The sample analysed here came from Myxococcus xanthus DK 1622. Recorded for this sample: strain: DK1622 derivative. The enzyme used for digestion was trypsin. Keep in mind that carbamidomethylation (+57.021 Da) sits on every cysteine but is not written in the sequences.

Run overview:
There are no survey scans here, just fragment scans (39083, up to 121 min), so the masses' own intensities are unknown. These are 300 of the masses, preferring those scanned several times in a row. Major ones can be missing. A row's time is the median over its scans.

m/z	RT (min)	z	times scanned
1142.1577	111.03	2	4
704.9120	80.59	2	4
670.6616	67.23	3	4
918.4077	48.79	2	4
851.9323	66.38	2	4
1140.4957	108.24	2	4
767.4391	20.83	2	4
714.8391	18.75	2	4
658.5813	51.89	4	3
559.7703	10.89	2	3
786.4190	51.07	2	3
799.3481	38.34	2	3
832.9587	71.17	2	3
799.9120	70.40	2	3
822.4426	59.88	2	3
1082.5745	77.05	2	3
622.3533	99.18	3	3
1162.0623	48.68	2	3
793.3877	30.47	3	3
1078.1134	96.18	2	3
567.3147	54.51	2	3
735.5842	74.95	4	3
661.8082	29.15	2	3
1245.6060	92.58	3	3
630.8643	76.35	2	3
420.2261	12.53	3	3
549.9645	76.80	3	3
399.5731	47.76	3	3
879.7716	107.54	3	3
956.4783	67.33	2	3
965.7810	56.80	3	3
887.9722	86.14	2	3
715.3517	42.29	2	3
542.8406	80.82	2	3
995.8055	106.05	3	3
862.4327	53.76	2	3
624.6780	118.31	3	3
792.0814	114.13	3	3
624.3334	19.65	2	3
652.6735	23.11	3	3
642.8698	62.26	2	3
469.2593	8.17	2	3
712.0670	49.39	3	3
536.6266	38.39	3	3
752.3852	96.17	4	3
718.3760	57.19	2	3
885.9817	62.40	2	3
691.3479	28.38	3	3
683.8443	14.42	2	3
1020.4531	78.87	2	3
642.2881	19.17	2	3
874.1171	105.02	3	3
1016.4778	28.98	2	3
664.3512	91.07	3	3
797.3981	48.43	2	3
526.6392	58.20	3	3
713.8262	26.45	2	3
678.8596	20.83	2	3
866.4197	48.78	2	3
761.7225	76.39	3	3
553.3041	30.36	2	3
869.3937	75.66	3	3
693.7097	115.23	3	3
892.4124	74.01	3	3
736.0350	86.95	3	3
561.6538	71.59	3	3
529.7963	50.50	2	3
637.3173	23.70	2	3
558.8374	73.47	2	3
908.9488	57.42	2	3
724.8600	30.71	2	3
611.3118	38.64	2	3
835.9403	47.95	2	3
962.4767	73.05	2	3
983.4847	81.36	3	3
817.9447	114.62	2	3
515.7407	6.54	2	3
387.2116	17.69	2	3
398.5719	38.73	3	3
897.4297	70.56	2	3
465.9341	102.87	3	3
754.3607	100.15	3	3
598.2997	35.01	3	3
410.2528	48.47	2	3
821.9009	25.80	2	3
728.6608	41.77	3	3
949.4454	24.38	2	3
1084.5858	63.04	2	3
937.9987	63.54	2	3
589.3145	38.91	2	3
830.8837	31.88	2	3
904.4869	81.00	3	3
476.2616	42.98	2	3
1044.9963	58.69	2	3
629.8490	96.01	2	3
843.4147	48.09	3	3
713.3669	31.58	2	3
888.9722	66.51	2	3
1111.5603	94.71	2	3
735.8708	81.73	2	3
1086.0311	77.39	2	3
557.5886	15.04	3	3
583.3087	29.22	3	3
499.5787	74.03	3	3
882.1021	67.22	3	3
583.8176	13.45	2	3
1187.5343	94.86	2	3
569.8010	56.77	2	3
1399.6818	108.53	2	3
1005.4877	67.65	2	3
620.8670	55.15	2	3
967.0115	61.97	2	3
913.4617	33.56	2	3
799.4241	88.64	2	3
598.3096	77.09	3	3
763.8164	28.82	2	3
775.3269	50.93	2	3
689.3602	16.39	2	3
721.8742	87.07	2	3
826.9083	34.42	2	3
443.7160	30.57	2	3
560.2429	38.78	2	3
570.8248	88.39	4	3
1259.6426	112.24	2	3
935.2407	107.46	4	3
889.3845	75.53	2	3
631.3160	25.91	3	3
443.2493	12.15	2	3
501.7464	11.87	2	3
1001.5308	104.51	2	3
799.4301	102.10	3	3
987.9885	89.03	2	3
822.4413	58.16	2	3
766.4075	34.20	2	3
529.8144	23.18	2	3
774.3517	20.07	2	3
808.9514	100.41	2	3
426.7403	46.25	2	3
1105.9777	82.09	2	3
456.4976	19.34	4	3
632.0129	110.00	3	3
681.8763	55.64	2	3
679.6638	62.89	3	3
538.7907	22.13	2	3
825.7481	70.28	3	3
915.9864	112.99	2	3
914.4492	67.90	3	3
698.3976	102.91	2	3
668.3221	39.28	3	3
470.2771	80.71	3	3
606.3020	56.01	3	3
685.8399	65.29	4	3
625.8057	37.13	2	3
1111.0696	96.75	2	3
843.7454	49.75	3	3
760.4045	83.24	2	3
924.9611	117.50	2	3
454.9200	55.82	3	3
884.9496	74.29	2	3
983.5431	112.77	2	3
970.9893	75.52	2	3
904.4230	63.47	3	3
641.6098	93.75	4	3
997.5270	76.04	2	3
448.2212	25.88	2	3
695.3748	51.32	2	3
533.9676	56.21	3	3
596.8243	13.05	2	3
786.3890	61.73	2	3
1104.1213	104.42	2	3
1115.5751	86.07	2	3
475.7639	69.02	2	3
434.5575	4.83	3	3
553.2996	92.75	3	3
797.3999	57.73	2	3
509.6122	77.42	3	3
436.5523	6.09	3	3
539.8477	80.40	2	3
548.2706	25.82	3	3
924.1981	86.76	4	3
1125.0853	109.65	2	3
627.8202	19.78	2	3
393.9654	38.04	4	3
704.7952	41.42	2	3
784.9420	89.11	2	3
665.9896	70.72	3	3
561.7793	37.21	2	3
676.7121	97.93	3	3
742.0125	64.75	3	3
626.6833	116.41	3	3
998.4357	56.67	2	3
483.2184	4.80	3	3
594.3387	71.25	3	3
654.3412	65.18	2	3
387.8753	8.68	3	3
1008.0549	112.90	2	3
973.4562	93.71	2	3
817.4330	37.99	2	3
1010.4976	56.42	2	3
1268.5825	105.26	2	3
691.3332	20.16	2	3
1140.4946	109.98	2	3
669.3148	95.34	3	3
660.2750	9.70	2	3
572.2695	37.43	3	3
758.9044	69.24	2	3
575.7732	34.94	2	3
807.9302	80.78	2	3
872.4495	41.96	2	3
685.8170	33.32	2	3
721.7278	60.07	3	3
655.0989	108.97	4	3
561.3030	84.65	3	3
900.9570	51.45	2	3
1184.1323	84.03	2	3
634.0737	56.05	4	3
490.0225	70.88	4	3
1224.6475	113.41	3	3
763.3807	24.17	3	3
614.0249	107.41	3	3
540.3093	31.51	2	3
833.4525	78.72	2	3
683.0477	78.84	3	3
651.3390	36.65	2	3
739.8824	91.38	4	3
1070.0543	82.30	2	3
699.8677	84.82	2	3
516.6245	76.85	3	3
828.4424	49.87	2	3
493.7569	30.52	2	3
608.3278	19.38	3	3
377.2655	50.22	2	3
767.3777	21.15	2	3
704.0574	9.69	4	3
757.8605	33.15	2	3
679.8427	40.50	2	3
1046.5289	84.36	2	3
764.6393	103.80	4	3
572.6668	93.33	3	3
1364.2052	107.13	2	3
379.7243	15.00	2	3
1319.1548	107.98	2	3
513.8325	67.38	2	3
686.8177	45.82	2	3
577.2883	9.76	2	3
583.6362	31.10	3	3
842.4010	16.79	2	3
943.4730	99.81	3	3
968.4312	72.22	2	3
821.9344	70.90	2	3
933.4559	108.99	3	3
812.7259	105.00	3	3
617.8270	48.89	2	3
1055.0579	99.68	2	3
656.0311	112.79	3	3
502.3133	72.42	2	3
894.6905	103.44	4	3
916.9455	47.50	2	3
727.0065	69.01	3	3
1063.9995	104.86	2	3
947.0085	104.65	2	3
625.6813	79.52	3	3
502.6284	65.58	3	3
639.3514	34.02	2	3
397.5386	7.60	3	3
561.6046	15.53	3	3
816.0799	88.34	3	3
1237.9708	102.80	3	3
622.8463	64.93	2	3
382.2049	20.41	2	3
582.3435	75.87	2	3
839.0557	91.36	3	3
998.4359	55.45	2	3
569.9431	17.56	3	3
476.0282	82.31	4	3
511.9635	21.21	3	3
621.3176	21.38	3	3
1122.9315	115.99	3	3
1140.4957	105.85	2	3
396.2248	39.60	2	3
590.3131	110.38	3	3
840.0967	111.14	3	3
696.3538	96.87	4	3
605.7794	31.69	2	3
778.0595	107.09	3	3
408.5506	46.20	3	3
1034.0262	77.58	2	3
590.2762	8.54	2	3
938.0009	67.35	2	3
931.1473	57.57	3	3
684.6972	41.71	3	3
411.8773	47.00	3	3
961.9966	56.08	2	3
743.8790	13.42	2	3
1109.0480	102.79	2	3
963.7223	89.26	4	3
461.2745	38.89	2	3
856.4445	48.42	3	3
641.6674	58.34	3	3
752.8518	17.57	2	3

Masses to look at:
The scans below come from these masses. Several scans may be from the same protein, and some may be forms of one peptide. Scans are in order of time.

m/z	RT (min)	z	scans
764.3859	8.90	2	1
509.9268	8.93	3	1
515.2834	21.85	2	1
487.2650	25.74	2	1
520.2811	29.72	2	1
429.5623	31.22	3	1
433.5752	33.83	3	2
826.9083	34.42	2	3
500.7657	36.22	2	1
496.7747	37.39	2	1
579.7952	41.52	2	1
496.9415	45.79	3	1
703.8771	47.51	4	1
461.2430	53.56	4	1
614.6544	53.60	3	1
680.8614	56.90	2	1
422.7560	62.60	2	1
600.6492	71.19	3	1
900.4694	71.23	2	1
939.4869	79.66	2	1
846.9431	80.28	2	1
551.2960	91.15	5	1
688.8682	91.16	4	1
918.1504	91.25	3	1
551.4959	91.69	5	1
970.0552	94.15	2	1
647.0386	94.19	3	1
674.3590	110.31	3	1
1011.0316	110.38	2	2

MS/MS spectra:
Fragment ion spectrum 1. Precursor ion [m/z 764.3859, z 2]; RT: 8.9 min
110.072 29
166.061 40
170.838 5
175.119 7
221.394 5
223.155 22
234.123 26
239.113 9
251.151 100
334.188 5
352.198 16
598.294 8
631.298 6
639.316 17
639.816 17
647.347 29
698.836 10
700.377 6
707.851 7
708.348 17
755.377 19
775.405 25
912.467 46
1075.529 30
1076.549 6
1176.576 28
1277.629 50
Fragment annotation:
- 175.119: y1
- 647.347: y7
- 775.405: y8
- 912.467: y9
- 1075.529: y10
- 1176.576: y11
- 1277.629: y12
- 639.316: y12++
- 707.851: y13++
- 251.151: b2
- 352.198: b3
- 598.294: b11++
- 698.836: y13-H2O++
- 334.188: b3-H2O
- 639.816: b12-H2O++
- 223.155: a2
- 755.377: p-H2O++
- 239.113: int(HT)
- 110.072: immonium H
Putative peptide: IHTTYHQAATATGR [99%]
From: DNA polymerase I (polA, Q1D7R1)

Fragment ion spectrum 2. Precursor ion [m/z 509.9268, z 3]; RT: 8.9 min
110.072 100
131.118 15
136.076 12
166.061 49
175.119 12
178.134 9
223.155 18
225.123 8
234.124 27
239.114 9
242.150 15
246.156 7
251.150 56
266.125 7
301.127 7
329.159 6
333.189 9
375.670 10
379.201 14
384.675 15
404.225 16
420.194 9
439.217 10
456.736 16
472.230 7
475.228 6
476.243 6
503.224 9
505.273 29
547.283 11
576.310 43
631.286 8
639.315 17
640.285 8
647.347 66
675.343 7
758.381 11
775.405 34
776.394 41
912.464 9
The same neutral mass as scan 1, in a different charge state and at about the same time. Recurring here: that scan's b2, y1, y7, y8, y9 and y12++.
Fragment annotation:
- 175.119: y1
- 333.189: y3
- 404.225: y4
- 505.273: y5
- 576.310: y6
- 647.347: y7
- 775.405: y8
- 912.464: y9
- 456.736: y9++
- 639.315: y12++
- 472.230: y13+++
- 251.150: b2
- 758.381: y8-NH3
- 379.201: y8-H2O++
- 223.155: a2
- 239.114: int(HT)
- 266.125: int(HQ)
- 301.127: int(YH)
- 503.224: int(HTTY)
- 110.072: immonium H
- 136.076: immonium Y
Putative peptide: IHTTYHQAATATGR [99%]
From: DNA polymerase I (polA, Q1D7R1)
Probably mixed in: LQTQATEAR (2+, m/z 509.27): b2 242.150, y2 246.156, y4 476.243, y5 547.283, y6 675.343, y7 776.394

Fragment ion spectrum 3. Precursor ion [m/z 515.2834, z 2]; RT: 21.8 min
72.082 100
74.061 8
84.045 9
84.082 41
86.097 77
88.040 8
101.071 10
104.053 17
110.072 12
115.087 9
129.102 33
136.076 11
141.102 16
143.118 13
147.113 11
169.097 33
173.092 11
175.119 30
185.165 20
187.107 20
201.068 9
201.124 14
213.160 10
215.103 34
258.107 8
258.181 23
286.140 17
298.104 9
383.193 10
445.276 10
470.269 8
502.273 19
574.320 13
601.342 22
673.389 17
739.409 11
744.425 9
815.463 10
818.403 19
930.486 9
Fragment annotation:
- 147.113: y1
- 445.276: y4
- 574.320: y5
- 673.389: y6
- 744.425: y7
- 815.463: y8
- 930.486: y9
- 215.103: b2
- 286.140: b3
- 129.102: y1-H2O
- 187.107: a2
- 258.107: int(DAA)
- 72.082: immonium V
- 84.045: immonium E-H2O
- 84.082: immonium K-NH3
- 88.040: immonium D
- 101.071: immonium Q
Putative peptide: VDAAVEAQVK [99%]
From: DNA polymerase I (polA, Q1D7R1)

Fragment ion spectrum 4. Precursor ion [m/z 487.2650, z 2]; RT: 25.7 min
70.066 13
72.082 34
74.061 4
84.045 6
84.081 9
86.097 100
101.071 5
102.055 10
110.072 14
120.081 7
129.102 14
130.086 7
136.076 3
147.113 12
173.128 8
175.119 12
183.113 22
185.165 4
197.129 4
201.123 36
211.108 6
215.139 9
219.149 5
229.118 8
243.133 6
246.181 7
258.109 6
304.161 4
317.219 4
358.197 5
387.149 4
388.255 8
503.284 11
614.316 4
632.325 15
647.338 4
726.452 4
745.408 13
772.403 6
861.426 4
Fragment annotation:
- 147.113: y1
- 246.181: y2
- 317.219: y3
- 388.255: y4
- 503.284: y5
- 632.325: y6
- 745.408: y7
- 229.118: b2
- 129.102: y1-H2O
- 130.086: y1-NH3
- 614.316: y6-H2O
- 211.108: b2-H2O
- 102.055: a1
- 201.123: a2
- 215.139: int(LE-CO)
- 243.133: int(LE)
- 258.109: int(DAA)
- 387.149: int(EDAA)
- 72.082: immonium V
- 84.045: immonium E-H2O
- 84.081: immonium K-NH3
- 86.097: immonium L/I
Putative peptide: EVLEDAAVK [99%]
From: DNA polymerase I (polA, Q1D7R1)

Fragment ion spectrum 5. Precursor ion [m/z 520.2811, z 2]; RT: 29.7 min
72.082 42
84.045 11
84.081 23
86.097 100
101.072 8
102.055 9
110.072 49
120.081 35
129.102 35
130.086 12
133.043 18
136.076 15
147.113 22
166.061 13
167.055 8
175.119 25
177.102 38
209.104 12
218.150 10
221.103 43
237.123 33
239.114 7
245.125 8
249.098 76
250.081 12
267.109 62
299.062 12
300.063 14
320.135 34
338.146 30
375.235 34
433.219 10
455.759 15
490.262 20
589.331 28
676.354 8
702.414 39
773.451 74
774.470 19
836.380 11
Fragment annotation:
- 175.119: y1
- 375.235: y3
- 490.262: y4
- 589.331: y5
- 702.414: y6
- 773.451: y7
- 455.759: y8++
- 267.109: b2
- 338.146: b3
- 245.125: y2-NH3
- 237.123: y4-NH3++
- 249.098: b2-H2O
- 320.135: b3-H2O
- 102.055: a1
- 239.114: a2
- 209.104: int(HA)
- 72.082: immonium V
- 84.045: immonium E-H2O
- 86.097: immonium L/I
- 110.072: immonium H
Putative peptide: EHALVDLSR [99%]
From: DNA polymerase I (polA, Q1D7R1)

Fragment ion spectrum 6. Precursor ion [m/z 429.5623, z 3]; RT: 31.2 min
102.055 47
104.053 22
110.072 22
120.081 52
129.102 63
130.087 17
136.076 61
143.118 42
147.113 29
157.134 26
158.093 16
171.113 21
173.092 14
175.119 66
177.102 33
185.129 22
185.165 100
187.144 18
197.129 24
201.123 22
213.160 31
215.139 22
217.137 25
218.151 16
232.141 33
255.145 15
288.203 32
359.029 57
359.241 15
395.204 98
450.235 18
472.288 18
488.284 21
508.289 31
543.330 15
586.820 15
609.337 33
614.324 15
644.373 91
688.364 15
Fragment annotation:
- 175.119: y1
- 232.141: y2
- 395.204: y3
- 508.289: y4
- 609.337: y5
- 450.235: b4
- 158.093: y1-NH3
- 102.055: immonium E
- 136.076: immonium Y
Putative peptide: KTGYVETLYGR [99%]
From: DNA polymerase I (polA, Q1D7R1)

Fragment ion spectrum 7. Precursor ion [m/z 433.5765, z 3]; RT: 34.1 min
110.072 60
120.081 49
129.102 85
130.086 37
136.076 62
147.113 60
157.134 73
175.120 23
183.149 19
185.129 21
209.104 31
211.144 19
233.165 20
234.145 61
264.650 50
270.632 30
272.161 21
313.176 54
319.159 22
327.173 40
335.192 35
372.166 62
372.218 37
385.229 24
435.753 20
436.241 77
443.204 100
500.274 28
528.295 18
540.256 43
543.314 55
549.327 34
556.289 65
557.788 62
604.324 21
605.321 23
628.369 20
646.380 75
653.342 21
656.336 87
Fragment annotation:
- 147.113: y1
- 234.145: y2
- 335.192: y3
- 436.241: y4
- 549.327: y5
- 646.380: y6
- 372.218: y7++
- 372.166: b3
- 443.204: b4
- 556.289: b5
- 653.342: b6
- 327.173: b6++
- 129.102: y1-H2O
- 130.086: y1-NH3
- 628.369: y6-H2O
- 528.295: a5
- 157.134: int(AI-CO)
- 183.149: int(IP-CO)
- 185.129: int(AI)
- 209.104: int(HA)
- 211.144: int(IP)
- 500.274: int(PLTTS)
- 110.072: immonium H
- 136.076: immonium Y
Putative peptide: AYHAIPPLTTSK [99%]
From: DNA polymerase I (polA, Q1D7R1)

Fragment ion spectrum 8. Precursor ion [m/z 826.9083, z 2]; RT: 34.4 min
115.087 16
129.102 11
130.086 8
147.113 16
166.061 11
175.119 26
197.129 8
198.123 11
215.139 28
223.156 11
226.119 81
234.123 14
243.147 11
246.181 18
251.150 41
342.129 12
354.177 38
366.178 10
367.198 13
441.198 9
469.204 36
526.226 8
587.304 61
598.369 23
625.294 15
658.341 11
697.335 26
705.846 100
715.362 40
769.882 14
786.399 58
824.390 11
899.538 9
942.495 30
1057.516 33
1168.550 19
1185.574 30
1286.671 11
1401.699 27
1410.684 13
Fragment annotation:
- 147.113: y1
- 246.181: y2
- 587.304: y5
- 658.341: y6
- 715.362: y7
- 786.399: y8
- 942.495: y10
- 1057.516: y11
- 1185.574: y12
- 1410.684: y14
- 705.846: y14++
- 129.102: y1-H2O
- 130.086: y1-NH3
- 1168.550: y12-NH3
- 697.335: y14-NH3++
- 215.139: a2
- 198.123: int(PQ-CO)
- 226.119: int(PQ)
- 342.129: int(PDE)
- 354.177: int(PQQ)
- 441.198: int(PDEV)
- 469.204: int(PQQD)
- 526.226: int(PQQDG)
- 625.294: int(PQQDGV)
Putative peptide: ELPQQDGVAGAPDEVK [99%]
From: DNA polymerase I (polA, Q1D7R1)

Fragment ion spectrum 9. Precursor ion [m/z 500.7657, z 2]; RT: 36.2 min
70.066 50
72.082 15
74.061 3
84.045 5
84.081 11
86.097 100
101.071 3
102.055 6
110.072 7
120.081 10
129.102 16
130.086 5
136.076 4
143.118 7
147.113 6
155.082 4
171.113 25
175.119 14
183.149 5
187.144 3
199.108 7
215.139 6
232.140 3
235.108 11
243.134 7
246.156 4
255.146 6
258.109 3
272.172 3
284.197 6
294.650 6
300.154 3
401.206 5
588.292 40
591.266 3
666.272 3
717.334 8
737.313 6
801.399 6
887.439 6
Fragment annotation:
- 175.119: y1
- 588.292: y5
- 294.650: y5++
- 717.334: y6
- 887.439: y8
- 171.113: b2
- 284.197: b3
- 143.118: a2
- 155.082: int(PG)
- 215.139: int(IE-CO)
- 243.134: int(IE)
- 300.154: int(GIE)
- 70.066: immonium P
- 84.045: immonium E-H2O
- 86.097: immonium L/I
- 101.071: immonium Q
- 102.055: immonium E
Putative peptide: LGIEPGQMR [99%]
From: DNA polymerase I (polA, Q1D7R1)

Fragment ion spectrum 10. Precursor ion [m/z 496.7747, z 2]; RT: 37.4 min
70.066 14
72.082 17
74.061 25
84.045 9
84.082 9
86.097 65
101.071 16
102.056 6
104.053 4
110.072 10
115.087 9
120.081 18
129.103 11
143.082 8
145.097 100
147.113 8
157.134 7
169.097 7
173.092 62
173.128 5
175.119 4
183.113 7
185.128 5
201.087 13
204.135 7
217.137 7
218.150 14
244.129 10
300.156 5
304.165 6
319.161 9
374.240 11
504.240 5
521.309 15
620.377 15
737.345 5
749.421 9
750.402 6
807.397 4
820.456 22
Fragment annotation:
- 147.113: y1
- 218.150: y2
- 374.240: y4
- 521.309: y5
- 620.377: y6
- 749.421: y7
- 820.456: y8
- 173.092: b2
- 244.129: b3
- 129.103: y1-H2O
- 74.061: a1
- 145.097: a2
- 115.087: int(AA-CO)
- 143.082: int(AA)
- 201.087: int(AE)
- 300.156: int(AEV)
- 304.165: int(VFG)
- 72.082: immonium V
- 84.045: immonium E-H2O
- 84.082: immonium K-NH3
- 102.056: immonium E
- 120.081: immonium F
Putative peptide: TAAEVFGVAK [99%]
From: DNA polymerase I (polA, Q1D7R1)

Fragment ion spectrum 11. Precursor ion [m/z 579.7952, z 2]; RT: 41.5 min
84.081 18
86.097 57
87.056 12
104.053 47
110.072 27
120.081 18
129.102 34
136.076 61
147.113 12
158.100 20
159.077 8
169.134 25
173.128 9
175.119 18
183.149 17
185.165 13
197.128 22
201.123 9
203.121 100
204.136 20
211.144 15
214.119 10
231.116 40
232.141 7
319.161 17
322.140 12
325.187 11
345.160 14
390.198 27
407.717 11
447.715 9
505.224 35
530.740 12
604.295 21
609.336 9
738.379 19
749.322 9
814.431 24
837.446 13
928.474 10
Against scan 6, the neutral mass is about 128.09 Da lighter. The peaks in common include scan 6's y1, y2 and y5. Moved by the same mass: that scan's b4 to 322.140 (b3 here).
Fragment annotation:
- 175.119: y1
- 232.141: y2
- 609.336: y5
- 738.379: y6
- 837.446: y7
- 159.077: b2
- 322.140: b3
- 86.097: immonium L/I
- 136.076: immonium Y
Putative peptide: TGYVETLYGR [99%]
From: DNA polymerase I (polA, Q1D7R1)

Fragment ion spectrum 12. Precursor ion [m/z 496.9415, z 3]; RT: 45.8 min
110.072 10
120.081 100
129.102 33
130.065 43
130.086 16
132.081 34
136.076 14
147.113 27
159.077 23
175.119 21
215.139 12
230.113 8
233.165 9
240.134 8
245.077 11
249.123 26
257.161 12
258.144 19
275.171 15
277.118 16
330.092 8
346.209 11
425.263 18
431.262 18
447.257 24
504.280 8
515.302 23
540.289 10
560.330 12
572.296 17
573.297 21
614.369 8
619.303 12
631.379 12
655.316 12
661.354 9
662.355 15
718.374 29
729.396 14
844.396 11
Fragment annotation:
- 147.113: y1
- 275.171: y2
- 346.209: y3
- 447.257: y4
- 631.379: y6
- 515.302: b5
- 614.369: b6
- 729.396: b7
- 129.102: y1-H2O
- 130.086: y1-NH3
- 257.161: y2-H2O
- 258.144: y2-NH3
Putative peptide: KAMLAVDEALTAQK [99%]
From: DNA polymerase I (polA, Q1D7R1)

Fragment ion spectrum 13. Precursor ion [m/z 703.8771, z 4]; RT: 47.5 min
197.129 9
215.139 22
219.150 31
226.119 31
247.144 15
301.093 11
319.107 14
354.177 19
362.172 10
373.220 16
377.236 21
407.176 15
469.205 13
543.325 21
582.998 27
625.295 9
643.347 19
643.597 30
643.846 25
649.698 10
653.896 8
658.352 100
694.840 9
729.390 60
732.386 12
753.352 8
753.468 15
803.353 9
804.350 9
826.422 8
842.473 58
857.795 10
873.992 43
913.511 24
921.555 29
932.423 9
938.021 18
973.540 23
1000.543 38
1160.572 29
Fragment annotation:
- 373.220: y3
- 543.325: y5
- 753.468: y7
- 377.236: y7++
- 921.555: y9
- 653.896: y12++
- 873.992: y16++
- 582.998: y16+++
- 938.021: y18++
- 973.540: y19++
- 643.347: y25++++
- 215.139: a2
- 226.119: int(GAP)
- 354.177: int(PQQ)
- 469.205: int(PQQD)
- 625.295: int(PQQDGV)
- 643.597: y25++++ iso1
- 643.846: y25++++ iso2
Putative peptide: ELPQQDGVAGAPDEVKEKPAPLAVTPR [90%]
From: DNA polymerase I (polA, Q1D7R1)
Probably mixed in: FVCSALAPAEVSR (2+, m/z 703.86): b2 247.144, b3 407.176, y6 658.352, y7 729.390, y8 842.473, y9 913.511, y10 1000.543, y11 1160.572

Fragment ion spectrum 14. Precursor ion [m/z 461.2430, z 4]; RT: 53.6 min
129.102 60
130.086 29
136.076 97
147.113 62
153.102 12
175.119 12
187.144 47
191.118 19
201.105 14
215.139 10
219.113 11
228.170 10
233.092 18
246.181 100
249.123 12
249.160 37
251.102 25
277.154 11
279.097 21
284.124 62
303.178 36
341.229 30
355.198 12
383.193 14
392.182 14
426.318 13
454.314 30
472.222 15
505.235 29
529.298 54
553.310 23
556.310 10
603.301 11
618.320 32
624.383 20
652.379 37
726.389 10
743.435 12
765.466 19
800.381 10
Fragment annotation:
- 147.113: y1
- 246.181: y2
- 529.298: y5
- 743.435: y7
- 277.154: b2
- 392.182: b3
- 129.102: y1-H2O
- 130.086: y1-NH3
- 228.170: y2-H2O
- 249.160: a2
- 187.144: int(TL-CO)
- 215.139: int(TL)
- 251.102: int(YD-CO)
- 279.097: int(YD)
- 284.124: int(PAD)
- 383.193: int(PADV)
- 472.222: int(DPMK)
- 136.076: immonium Y
Putative peptide: LYDPMKDVHTLPADVK [90%]
From: DNA polymerase I (polA, Q1D7R1)

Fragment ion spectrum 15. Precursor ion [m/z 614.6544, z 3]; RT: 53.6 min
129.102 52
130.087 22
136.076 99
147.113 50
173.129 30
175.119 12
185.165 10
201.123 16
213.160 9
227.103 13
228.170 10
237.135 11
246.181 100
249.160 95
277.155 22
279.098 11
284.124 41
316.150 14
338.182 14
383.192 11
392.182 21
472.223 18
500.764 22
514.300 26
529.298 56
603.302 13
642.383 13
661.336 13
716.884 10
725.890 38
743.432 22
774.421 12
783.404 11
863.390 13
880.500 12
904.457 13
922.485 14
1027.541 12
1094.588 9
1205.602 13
Same neutral mass as scan 14, in a different charge state and at about the same time. The peaks in common include scan 14's b2, b3, y1, y2, y5 and y7.
Fragment annotation:
- 147.113: y1
- 246.181: y2
- 529.298: y5
- 642.383: y6
- 743.432: y7
- 1094.588: y10
- 725.890: y13++
- 783.404: y14++
- 277.155: b2
- 392.182: b3
- 863.390: b7
- 129.102: y1-H2O
- 130.087: y1-NH3
- 228.170: y2-H2O
- 716.884: y13-H2O++
- 249.160: a2
- 237.135: int(VH)
- 279.098: int(YD)
- 284.124: int(PAD)
- 338.182: int(VHT)
- 383.192: int(PADV)
- 472.223: int(DPMK)
- 136.076: immonium Y
Putative peptide: LYDPMKDVHTLPADVK [99%]
From: DNA polymerase I (polA, Q1D7R1)

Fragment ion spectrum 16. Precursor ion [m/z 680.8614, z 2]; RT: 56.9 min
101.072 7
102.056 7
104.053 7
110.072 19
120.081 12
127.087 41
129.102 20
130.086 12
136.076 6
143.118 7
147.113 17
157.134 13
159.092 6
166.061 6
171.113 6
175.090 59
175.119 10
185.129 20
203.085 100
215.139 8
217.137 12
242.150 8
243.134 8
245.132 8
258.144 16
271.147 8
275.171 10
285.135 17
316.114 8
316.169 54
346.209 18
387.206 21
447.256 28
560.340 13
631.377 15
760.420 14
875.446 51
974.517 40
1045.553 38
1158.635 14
Relative to scan 12, the neutral mass is about 128.09 Da lighter. Recurring here: that scan's y1, y2, y3, y4 and y6. Shifted by that mass: scan 12's b5 to 387.206 (b4 here).
Fragment annotation:
- 147.113: y1
- 275.171: y2
- 346.209: y3
- 447.256: y4
- 560.340: y5
- 631.377: y6
- 760.420: y7
- 875.446: y8
- 974.517: y9
- 1045.553: y10
- 1158.635: y11
- 203.085: b2
- 316.169: b3
- 387.206: b4
- 129.102: y1-H2O
- 130.086: y1-NH3
- 258.144: y2-NH3
- 175.090: a2
- 143.118: int(AV-CO)
- 157.134: int(LA-CO)
- 171.113: int(AV)
- 185.129: int(LA)
- 215.139: int(LT)
- 217.137: int(ML-CO)
- 245.132: int(ML)
- 316.114: int(DEA)
- 101.072: immonium Q
- 102.056: immonium E
- 104.053: immonium M
Putative peptide: AMLAVDEALTAQK [99%]
From: DNA polymerase I (polA, Q1D7R1)

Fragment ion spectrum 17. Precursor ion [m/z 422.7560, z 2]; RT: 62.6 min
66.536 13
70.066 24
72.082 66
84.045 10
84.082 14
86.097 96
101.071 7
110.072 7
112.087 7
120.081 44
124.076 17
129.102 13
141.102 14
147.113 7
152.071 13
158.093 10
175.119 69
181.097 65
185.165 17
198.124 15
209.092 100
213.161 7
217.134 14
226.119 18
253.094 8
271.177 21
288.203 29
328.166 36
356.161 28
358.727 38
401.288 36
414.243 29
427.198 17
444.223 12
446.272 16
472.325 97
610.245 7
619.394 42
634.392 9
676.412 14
Fragment annotation:
- 175.119: y1
- 288.203: y2
- 401.288: y3
- 472.325: y4
- 619.394: y5
- 226.119: b2
- 444.223: b4
- 158.093: y1-NH3
- 271.177: y2-NH3
- 209.092: b2-NH3
- 356.161: b3-NH3
- 427.198: b4-NH3
- 198.124: a2
- 414.243: p-NH3++
- 70.066: immonium P
- 84.045: immonium Q-NH3
- 86.097: immonium L/I
- 101.071: immonium Q
- 112.087: immonium R-NH3
- 120.081: immonium F
Putative peptide: PQFALIR [95%]
From: DNA polymerase I (polA, Q1D7R1)

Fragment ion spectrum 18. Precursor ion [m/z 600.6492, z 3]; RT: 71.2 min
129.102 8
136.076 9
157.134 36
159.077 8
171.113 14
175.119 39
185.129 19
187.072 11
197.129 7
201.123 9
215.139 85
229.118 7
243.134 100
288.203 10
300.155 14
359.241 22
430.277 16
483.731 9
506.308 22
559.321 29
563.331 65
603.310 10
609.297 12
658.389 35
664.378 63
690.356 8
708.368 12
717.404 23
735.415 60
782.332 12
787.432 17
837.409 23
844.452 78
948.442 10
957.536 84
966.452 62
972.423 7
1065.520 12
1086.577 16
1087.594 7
Fragment annotation:
- 175.119: y1
- 288.203: y2
- 359.241: y3
- 506.308: y4
- 563.331: y5
- 664.378: y6
- 735.415: y7
- 185.129: b2
- 609.297: b6
- 708.368: b7
- 837.409: b8
- 966.452: b9
- 483.731: b9++
- 1065.520: b10
- 717.404: y7-H2O
- 690.356: b7-H2O
- 948.442: b9-H2O
- 157.134: a2
- 159.077: int(TG)
- 171.113: int(VA)
- 187.072: int(AD)
- 201.123: int(TV)
- 229.118: int(VE)
- 300.155: int(LAD)
Putative peptide: ALADHTVEEVATGFAIR [99%]
From: DNA polymerase I (polA, Q1D7R1)

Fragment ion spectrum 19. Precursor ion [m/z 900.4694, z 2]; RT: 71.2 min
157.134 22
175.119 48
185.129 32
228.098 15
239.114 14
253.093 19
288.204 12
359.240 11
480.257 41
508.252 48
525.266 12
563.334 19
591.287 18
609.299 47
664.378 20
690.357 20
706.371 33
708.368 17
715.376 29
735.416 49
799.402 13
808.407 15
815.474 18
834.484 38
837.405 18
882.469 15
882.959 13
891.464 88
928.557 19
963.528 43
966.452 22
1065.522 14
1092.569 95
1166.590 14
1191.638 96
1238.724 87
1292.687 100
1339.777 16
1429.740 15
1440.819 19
Same neutral mass as scan 18, in a different charge state and at about the same time. Recurring here: scan 18's b9, b10, y1, y2, y3, y5, y6 and y7.
Fragment annotation:
- 175.119: y1
- 288.204: y2
- 359.240: y3
- 563.334: y5
- 664.378: y6
- 735.416: y7
- 834.484: y8
- 963.528: y9
- 1092.569: y10
- 1191.638: y11
- 1292.687: y12
- 1429.740: y13
- 715.376: y13++
- 808.407: y15++
- 185.129: b2
- 508.252: b5
- 609.299: b6
- 708.368: b7
- 837.405: b8
- 966.452: b9
- 1065.522: b10
- 706.371: y13-H2O++
- 799.402: y15-H2O++
- 591.287: b6-H2O
- 690.357: b7-H2O
- 157.134: a2
- 480.257: a5
- 891.464: p-H2O++
- 239.114: int(HT)
- 253.093: int(DH)
Putative peptide: ALADHTVEEVATGFAIR [99%]
From: DNA polymerase I (polA, Q1D7R1)

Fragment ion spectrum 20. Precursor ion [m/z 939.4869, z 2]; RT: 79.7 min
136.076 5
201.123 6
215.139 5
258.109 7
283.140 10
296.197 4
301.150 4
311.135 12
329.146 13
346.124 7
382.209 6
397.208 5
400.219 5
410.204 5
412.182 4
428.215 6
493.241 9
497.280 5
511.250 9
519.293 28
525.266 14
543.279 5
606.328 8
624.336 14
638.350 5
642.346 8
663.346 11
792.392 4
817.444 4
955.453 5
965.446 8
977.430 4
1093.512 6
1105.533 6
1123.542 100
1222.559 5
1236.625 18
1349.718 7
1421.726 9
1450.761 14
Fragment annotation:
- 519.293: y5
- 606.328: y6
- 663.346: y7
- 792.392: y8
- 955.453: y9
- 1123.542: y11
- 1236.625: y12
- 1349.718: y13
- 1450.761: y14
- 258.109: b3
- 329.146: b4
- 428.215: b5
- 642.346: b7
- 201.123: y2-NH3
- 1105.533: y11-H2O
- 311.135: b4-H2O
- 410.204: b5-H2O
- 511.250: b6-H2O
- 624.336: b7-H2O
- 301.150: a4
- 400.219: a5
- 215.139: int(TL)
- 136.076: immonium Y
Putative peptide: EAGAVTLIPAYEGSPFGAK [99%]
From: DNA polymerase I (polA, Q1D7R1)

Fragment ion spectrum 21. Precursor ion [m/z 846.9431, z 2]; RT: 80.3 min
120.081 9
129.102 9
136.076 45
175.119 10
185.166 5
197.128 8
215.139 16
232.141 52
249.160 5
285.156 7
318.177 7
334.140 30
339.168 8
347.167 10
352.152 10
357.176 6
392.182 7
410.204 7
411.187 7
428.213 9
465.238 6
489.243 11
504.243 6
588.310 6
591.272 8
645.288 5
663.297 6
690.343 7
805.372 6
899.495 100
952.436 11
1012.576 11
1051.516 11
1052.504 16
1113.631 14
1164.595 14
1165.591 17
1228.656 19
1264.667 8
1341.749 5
Fragment annotation:
- 175.119: y1
- 232.141: y2
- 347.167: y3
- 489.243: y5
- 588.310: y6
- 899.495: y9
- 1012.576: y10
- 1113.631: y11
- 1228.656: y12
- 1341.749: y13
- 352.152: b3
- 465.238: b4
- 334.140: b3-H2O
- 663.297: b6-H2O
- 197.128: int(TL-H2O)
- 215.139: int(TL)
- 357.176: int(VAAD)
- 392.182: int(YLD)
- 136.076: immonium Y
Putative peptide: STYLDTLPTLVAADGR [99%]
From: DNA polymerase I (polA, Q1D7R1)

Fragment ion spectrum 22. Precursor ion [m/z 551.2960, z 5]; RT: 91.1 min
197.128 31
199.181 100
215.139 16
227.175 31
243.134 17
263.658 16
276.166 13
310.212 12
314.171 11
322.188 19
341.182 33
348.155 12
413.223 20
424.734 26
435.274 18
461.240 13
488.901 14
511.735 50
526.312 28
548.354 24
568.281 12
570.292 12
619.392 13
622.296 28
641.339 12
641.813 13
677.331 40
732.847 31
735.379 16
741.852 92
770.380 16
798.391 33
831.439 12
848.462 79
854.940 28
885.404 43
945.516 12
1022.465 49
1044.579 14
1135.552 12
Fragment annotation:
- 276.166: y2
- 413.223: y3
- 526.312: y4
- 263.658: y4++
- 641.339: y5
- 770.380: y6
- 885.404: y7
- 1022.465: y8
- 511.735: y8++
- 1135.552: y9
- 568.281: y9++
- 641.813: y10++
- 677.331: y11++
- 741.852: y12++
- 798.391: y13++
- 854.940: y14++
- 570.292: y14+++
- 227.175: b2
- 435.274: b4
- 548.354: b5
- 619.392: b6
- 848.462: b8
- 424.734: b8++
- 945.516: b9
- 1044.579: b10
- 732.847: y12-H2O++
- 831.439: b8-NH3
- 199.181: a2
- 197.128: int(PV)
- 215.139: int(IE-CO)
- 243.134: int(IE)
- 310.212: int(PVL)
- 314.171: int(IEA)
- 322.188: int(LAH)
- 348.155: int(EAF)
- 461.240: int(IEAF)
Putative peptide: LLAHIANDPVLIEAFLHDEDIHTR [99%]
From: DNA polymerase I (polA, Q1D7R1)

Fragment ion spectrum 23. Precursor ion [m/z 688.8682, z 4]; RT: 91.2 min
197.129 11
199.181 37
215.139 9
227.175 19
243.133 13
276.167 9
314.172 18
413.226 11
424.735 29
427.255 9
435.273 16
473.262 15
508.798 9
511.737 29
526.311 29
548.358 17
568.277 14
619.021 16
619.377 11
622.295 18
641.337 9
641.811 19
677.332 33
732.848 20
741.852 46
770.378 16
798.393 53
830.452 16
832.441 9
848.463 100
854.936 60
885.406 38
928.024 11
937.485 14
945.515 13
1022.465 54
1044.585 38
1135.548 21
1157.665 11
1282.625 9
Same neutral mass as scan 22, at another charge and at about the same time. Recurring here: scan 22's y8++, y9, y9++, y10++, y11++, y12++, y13++ and y14++.
Fragment annotation:
- 276.167: y2
- 413.226: y3
- 526.311: y4
- 641.337: y5
- 770.378: y6
- 885.406: y7
- 1022.465: y8
- 511.737: y8++
- 1135.548: y9
- 568.277: y9++
- 1282.625: y10
- 641.811: y10++
- 677.332: y11++
- 741.852: y12++
- 798.393: y13++
- 854.936: y14++
- 227.175: b2
- 435.273: b4
- 548.358: b5
- 848.463: b8
- 424.735: b8++
- 945.515: b9
- 473.262: b9++
- 1044.585: b10
- 1157.665: b11
- 732.848: y12-H2O++
- 830.452: b8-H2O
- 199.181: a2
- 197.129: int(PV)
- 215.139: int(IE-CO)
- 243.133: int(IE)
- 314.172: int(IEA)
- 427.255: int(LIEA)
Putative peptide: LLAHIANDPVLIEAFLHDEDIHTR [99%]
From: DNA polymerase I (polA, Q1D7R1)

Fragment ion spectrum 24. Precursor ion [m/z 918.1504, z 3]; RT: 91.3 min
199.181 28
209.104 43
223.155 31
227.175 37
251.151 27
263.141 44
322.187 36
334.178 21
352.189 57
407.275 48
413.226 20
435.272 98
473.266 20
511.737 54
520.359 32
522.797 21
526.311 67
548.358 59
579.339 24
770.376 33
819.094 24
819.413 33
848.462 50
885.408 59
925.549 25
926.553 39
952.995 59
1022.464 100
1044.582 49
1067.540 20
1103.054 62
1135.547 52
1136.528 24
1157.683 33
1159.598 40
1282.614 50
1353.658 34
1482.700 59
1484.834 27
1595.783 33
The same neutral mass as scan 22, in a different charge state and at about the same time. Shared peaks include scan 22's b10, y3, y4, y6, y7, y8, y8++ and y9.
Fragment annotation:
- 413.226: y3
- 526.311: y4
- 770.376: y6
- 885.408: y7
- 1022.464: y8
- 511.737: y8++
- 1135.547: y9
- 1282.614: y10
- 1353.658: y11
- 1482.700: y12
- 1595.783: y13
- 952.995: y16++
- 1067.540: y18++
- 1103.054: y19++
- 1159.598: y20++
- 227.175: b2
- 435.272: b4
- 548.358: b5
- 848.462: b8
- 473.266: b9++
- 1044.582: b10
- 522.797: b10++
- 1157.683: b11
- 579.339: b11++
- 199.181: a2
- 407.275: a4
- 520.359: a5
- 209.104: int(AH)
- 223.155: int(HI-CO)
- 251.151: int(HI)
- 322.187: int(LAH)
Putative peptide: LLAHIANDPVLIEAFLHDEDIHTR [99%]
From: DNA polymerase I (polA, Q1D7R1)

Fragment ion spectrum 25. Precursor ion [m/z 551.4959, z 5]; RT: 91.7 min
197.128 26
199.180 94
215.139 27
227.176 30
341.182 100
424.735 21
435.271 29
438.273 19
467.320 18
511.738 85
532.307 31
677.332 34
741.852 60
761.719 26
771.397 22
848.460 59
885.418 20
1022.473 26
Fragment annotation:
- 885.418: y7
- 1022.473: y8
- 511.738: y8++
- 677.332: y11++
- 741.852: y12++
- 227.176: b2
- 435.271: b4
- 848.460: b8
- 424.735: b8++
- 199.180: a2
- 197.128: int(PV)
Putative peptide: LLAHIANDPVLIEAFLHDEDIHTR via the M+1 peak [90%]
From: DNA polymerase I (polA, Q1D7R1)

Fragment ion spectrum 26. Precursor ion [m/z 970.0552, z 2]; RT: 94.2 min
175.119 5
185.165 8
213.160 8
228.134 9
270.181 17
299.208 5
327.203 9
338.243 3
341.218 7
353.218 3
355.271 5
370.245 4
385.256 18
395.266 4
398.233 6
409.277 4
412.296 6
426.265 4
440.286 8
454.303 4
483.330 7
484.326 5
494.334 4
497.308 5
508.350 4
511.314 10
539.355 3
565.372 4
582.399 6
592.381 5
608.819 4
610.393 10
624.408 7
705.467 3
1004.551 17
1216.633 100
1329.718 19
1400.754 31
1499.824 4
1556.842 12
Fragment annotation:
- 175.119: y1
- 385.256: y3
- 484.326: y4
- 1004.551: y9
- 1216.633: y11
- 608.819: y11++
- 1329.718: y12
- 1400.754: y13
- 1499.824: y14
- 1556.842: y15
- 213.160: b2
- 270.181: b3
- 440.286: b5
- 539.355: b6
- 610.393: b7
- 592.381: b7-H2O
- 705.467: b8-H2O
- 185.165: a2
- 582.399: a7
- 228.134: int(GLG)
- 327.203: int(VGLG)
- 341.218: int(LGVA)
Putative peptide: LVGLGVALPDGQTAYVPLR [99%]
From: DNA polymerase I (polA, Q1D7R1)

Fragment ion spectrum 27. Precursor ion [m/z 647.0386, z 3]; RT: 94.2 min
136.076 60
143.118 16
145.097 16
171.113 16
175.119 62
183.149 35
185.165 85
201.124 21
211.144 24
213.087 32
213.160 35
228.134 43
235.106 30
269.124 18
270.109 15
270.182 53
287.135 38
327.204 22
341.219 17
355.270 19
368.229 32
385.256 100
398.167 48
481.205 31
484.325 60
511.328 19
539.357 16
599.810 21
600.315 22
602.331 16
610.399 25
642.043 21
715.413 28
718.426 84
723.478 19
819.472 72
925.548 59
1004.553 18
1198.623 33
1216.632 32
The same neutral mass as scan 26, in a different charge state and at about the same time. Shared peaks include that scan's b3, b6, b7, y1, y3, y4, y9 and y11.
Fragment annotation:
- 175.119: y1
- 385.256: y3
- 484.325: y4
- 718.426: y6
- 819.472: y7
- 1004.553: y9
- 1216.632: y11
- 213.160: b2
- 270.182: b3
- 539.357: b6
- 610.399: b7
- 723.478: b8
- 368.229: y3-NH3
- 1198.623: y11-H2O
- 599.810: y11-H2O++
- 185.165: a2
- 143.118: int(GL-CO)
- 171.113: int(GL)
- 183.149: int(LP-CO)
- 211.144: int(LP)
- 213.087: int(PD)
- 228.134: int(GLG)
- 235.106: int(AY)
- 269.124: int(GQT-H2O)
- 270.109: int(PDG)
- 287.135: int(GQT)
- 327.204: int(VGLG)
- 341.219: int(LGVA)
- 398.167: int(PDGQ)
- 136.076: immonium Y
- 600.315: y11-H2O++ iso1
Putative peptide: LVGLGVALPDGQTAYVPLR [99%]
From: DNA polymerase I (polA, Q1D7R1)

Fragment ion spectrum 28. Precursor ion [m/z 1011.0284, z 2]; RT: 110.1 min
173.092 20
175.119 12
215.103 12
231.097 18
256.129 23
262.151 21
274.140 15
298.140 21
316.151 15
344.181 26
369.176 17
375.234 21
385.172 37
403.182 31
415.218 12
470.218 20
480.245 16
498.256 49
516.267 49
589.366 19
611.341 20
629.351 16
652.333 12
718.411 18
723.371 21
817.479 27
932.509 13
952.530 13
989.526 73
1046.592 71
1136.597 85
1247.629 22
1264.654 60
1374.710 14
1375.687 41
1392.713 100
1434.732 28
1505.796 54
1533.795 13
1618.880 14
Fragment annotation:
- 175.119: y1
- 262.151: y2
- 375.234: y3
- 589.366: y5
- 718.411: y6
- 817.479: y7
- 932.509: y8
- 989.526: y9
- 1136.597: y10
- 1264.654: y11
- 1392.713: y12
- 1505.796: y13
- 1618.880: y14
- 173.092: b2
- 274.140: b3
- 403.182: b4
- 516.267: b5
- 629.351: b6
- 1247.629: y11-NH3
- 1374.710: y12-H2O
- 1375.687: y12-NH3
- 256.129: b3-H2O
- 385.172: b4-H2O
- 498.256: b5-H2O
- 611.341: b6-H2O
- 231.097: int(TE)
- 344.181: int(TEL)
- 415.218: int(ATEL)
Putative peptide: TATELIQQFGDVETLLSR [99%]
From: DNA polymerase I (polA, Q1D7R1)
Probably mixed in: DVTATVDCIPLIASSIMSK (2+, m/z 1011.02): b2 215.103, b3 316.151, y6 652.333, y7 723.371, y10 1046.592, y13 1434.732, y14 1533.795

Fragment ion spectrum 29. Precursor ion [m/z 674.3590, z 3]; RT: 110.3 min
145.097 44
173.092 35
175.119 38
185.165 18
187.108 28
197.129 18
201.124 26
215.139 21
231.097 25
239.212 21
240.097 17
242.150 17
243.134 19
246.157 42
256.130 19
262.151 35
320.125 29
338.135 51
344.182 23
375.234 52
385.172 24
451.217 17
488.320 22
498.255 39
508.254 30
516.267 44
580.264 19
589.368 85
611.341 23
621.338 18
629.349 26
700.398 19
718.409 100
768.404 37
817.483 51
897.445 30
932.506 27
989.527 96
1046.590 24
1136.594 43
The same neutral mass as scan 28, at another charge and at about the same time. Shared peaks include that scan's y2, y3, y5, y6, y7, y8, y9 and y10.
Fragment annotation:
- 175.119: y1
- 262.151: y2
- 375.234: y3
- 488.320: y4
- 589.368: y5
- 718.409: y6
- 817.483: y7
- 932.506: y8
- 989.527: y9
- 1136.594: y10
- 173.092: b2
- 516.267: b5
- 629.349: b6
- 700.398: y6-H2O
- 256.130: b3-H2O
- 385.172: b4-H2O
- 498.255: b5-H2O
- 611.341: b6-H2O
- 145.097: a2
- 197.129: int(TL-H2O)
- 201.124: int(LS)
- 215.139: int(TL)
- 231.097: int(TE)
- 242.150: int(IQ)
- 243.134: int(EL)
- 320.125: int(FGD)
- 344.182: int(TEL)
Putative peptide: TATELIQQFGDVETLLSR [99%]
From: DNA polymerase I (polA, Q1D7R1)

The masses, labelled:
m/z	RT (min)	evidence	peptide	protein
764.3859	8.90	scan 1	IHTTYHQAATATGR	polA
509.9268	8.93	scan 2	IHTTYHQAATATGR	polA
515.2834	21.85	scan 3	VDAAVEAQVK	polA
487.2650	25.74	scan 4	EVLEDAAVK	polA
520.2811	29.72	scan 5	EHALVDLSR	polA
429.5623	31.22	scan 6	KTGYVETLYGR	polA
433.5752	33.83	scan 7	AYHAIPPLTTSK	polA
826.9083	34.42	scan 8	ELPQQDGVAGAPDEVK	polA
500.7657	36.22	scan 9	LGIEPGQMR	polA
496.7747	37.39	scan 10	TAAEVFGVAK	polA
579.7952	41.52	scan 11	TGYVETLYGR	polA
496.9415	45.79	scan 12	KAMLAVDEALTAQK	polA
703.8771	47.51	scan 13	ELPQQDGVAGAPDEVKEKPAPLAVTPR	polA
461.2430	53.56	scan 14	LYDPMKDVHTLPADVK	polA
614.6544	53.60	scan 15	LYDPMKDVHTLPADVK	polA
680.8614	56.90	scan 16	AMLAVDEALTAQK	polA
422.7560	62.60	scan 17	PQFALIR	polA
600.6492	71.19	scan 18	ALADHTVEEVATGFAIR	polA
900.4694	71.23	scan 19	ALADHTVEEVATGFAIR	polA
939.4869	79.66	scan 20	EAGAVTLIPAYEGSPFGAK	polA
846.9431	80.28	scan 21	STYLDTLPTLVAADGR	polA
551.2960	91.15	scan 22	LLAHIANDPVLIEAFLHDEDIHTR	polA
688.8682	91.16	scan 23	LLAHIANDPVLIEAFLHDEDIHTR	polA
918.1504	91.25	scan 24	LLAHIANDPVLIEAFLHDEDIHTR	polA
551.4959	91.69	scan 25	LLAHIANDPVLIEAFLHDEDIHTR via the M+1 peak	polA
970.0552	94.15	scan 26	LVGLGVALPDGQTAYVPLR	polA
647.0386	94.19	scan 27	LVGLGVALPDGQTAYVPLR	polA
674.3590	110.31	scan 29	TATELIQQFGDVETLLSR	polA
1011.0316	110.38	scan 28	TATELIQQFGDVETLLSR	polA

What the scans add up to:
- Scans 1, 2, 3, 4, 5, 6, 7, 8, 9, 10, 11, 12, 13, 14, 15, 16, 17, 18, 19, 20, 21, 22, 23, 24, 25, 26, 27, 28 and 29: 21 peptides of DNA polymerase I (polA, Q1D7R1). These scans cover residues 25-36, 94-100, 155-170, 173-181, 204-221, 288-314, 331-368, 388-396, 436-444, 468-484, 541-550, 619-648, 693-726, 791-801 and 838-851 of its 908 residues.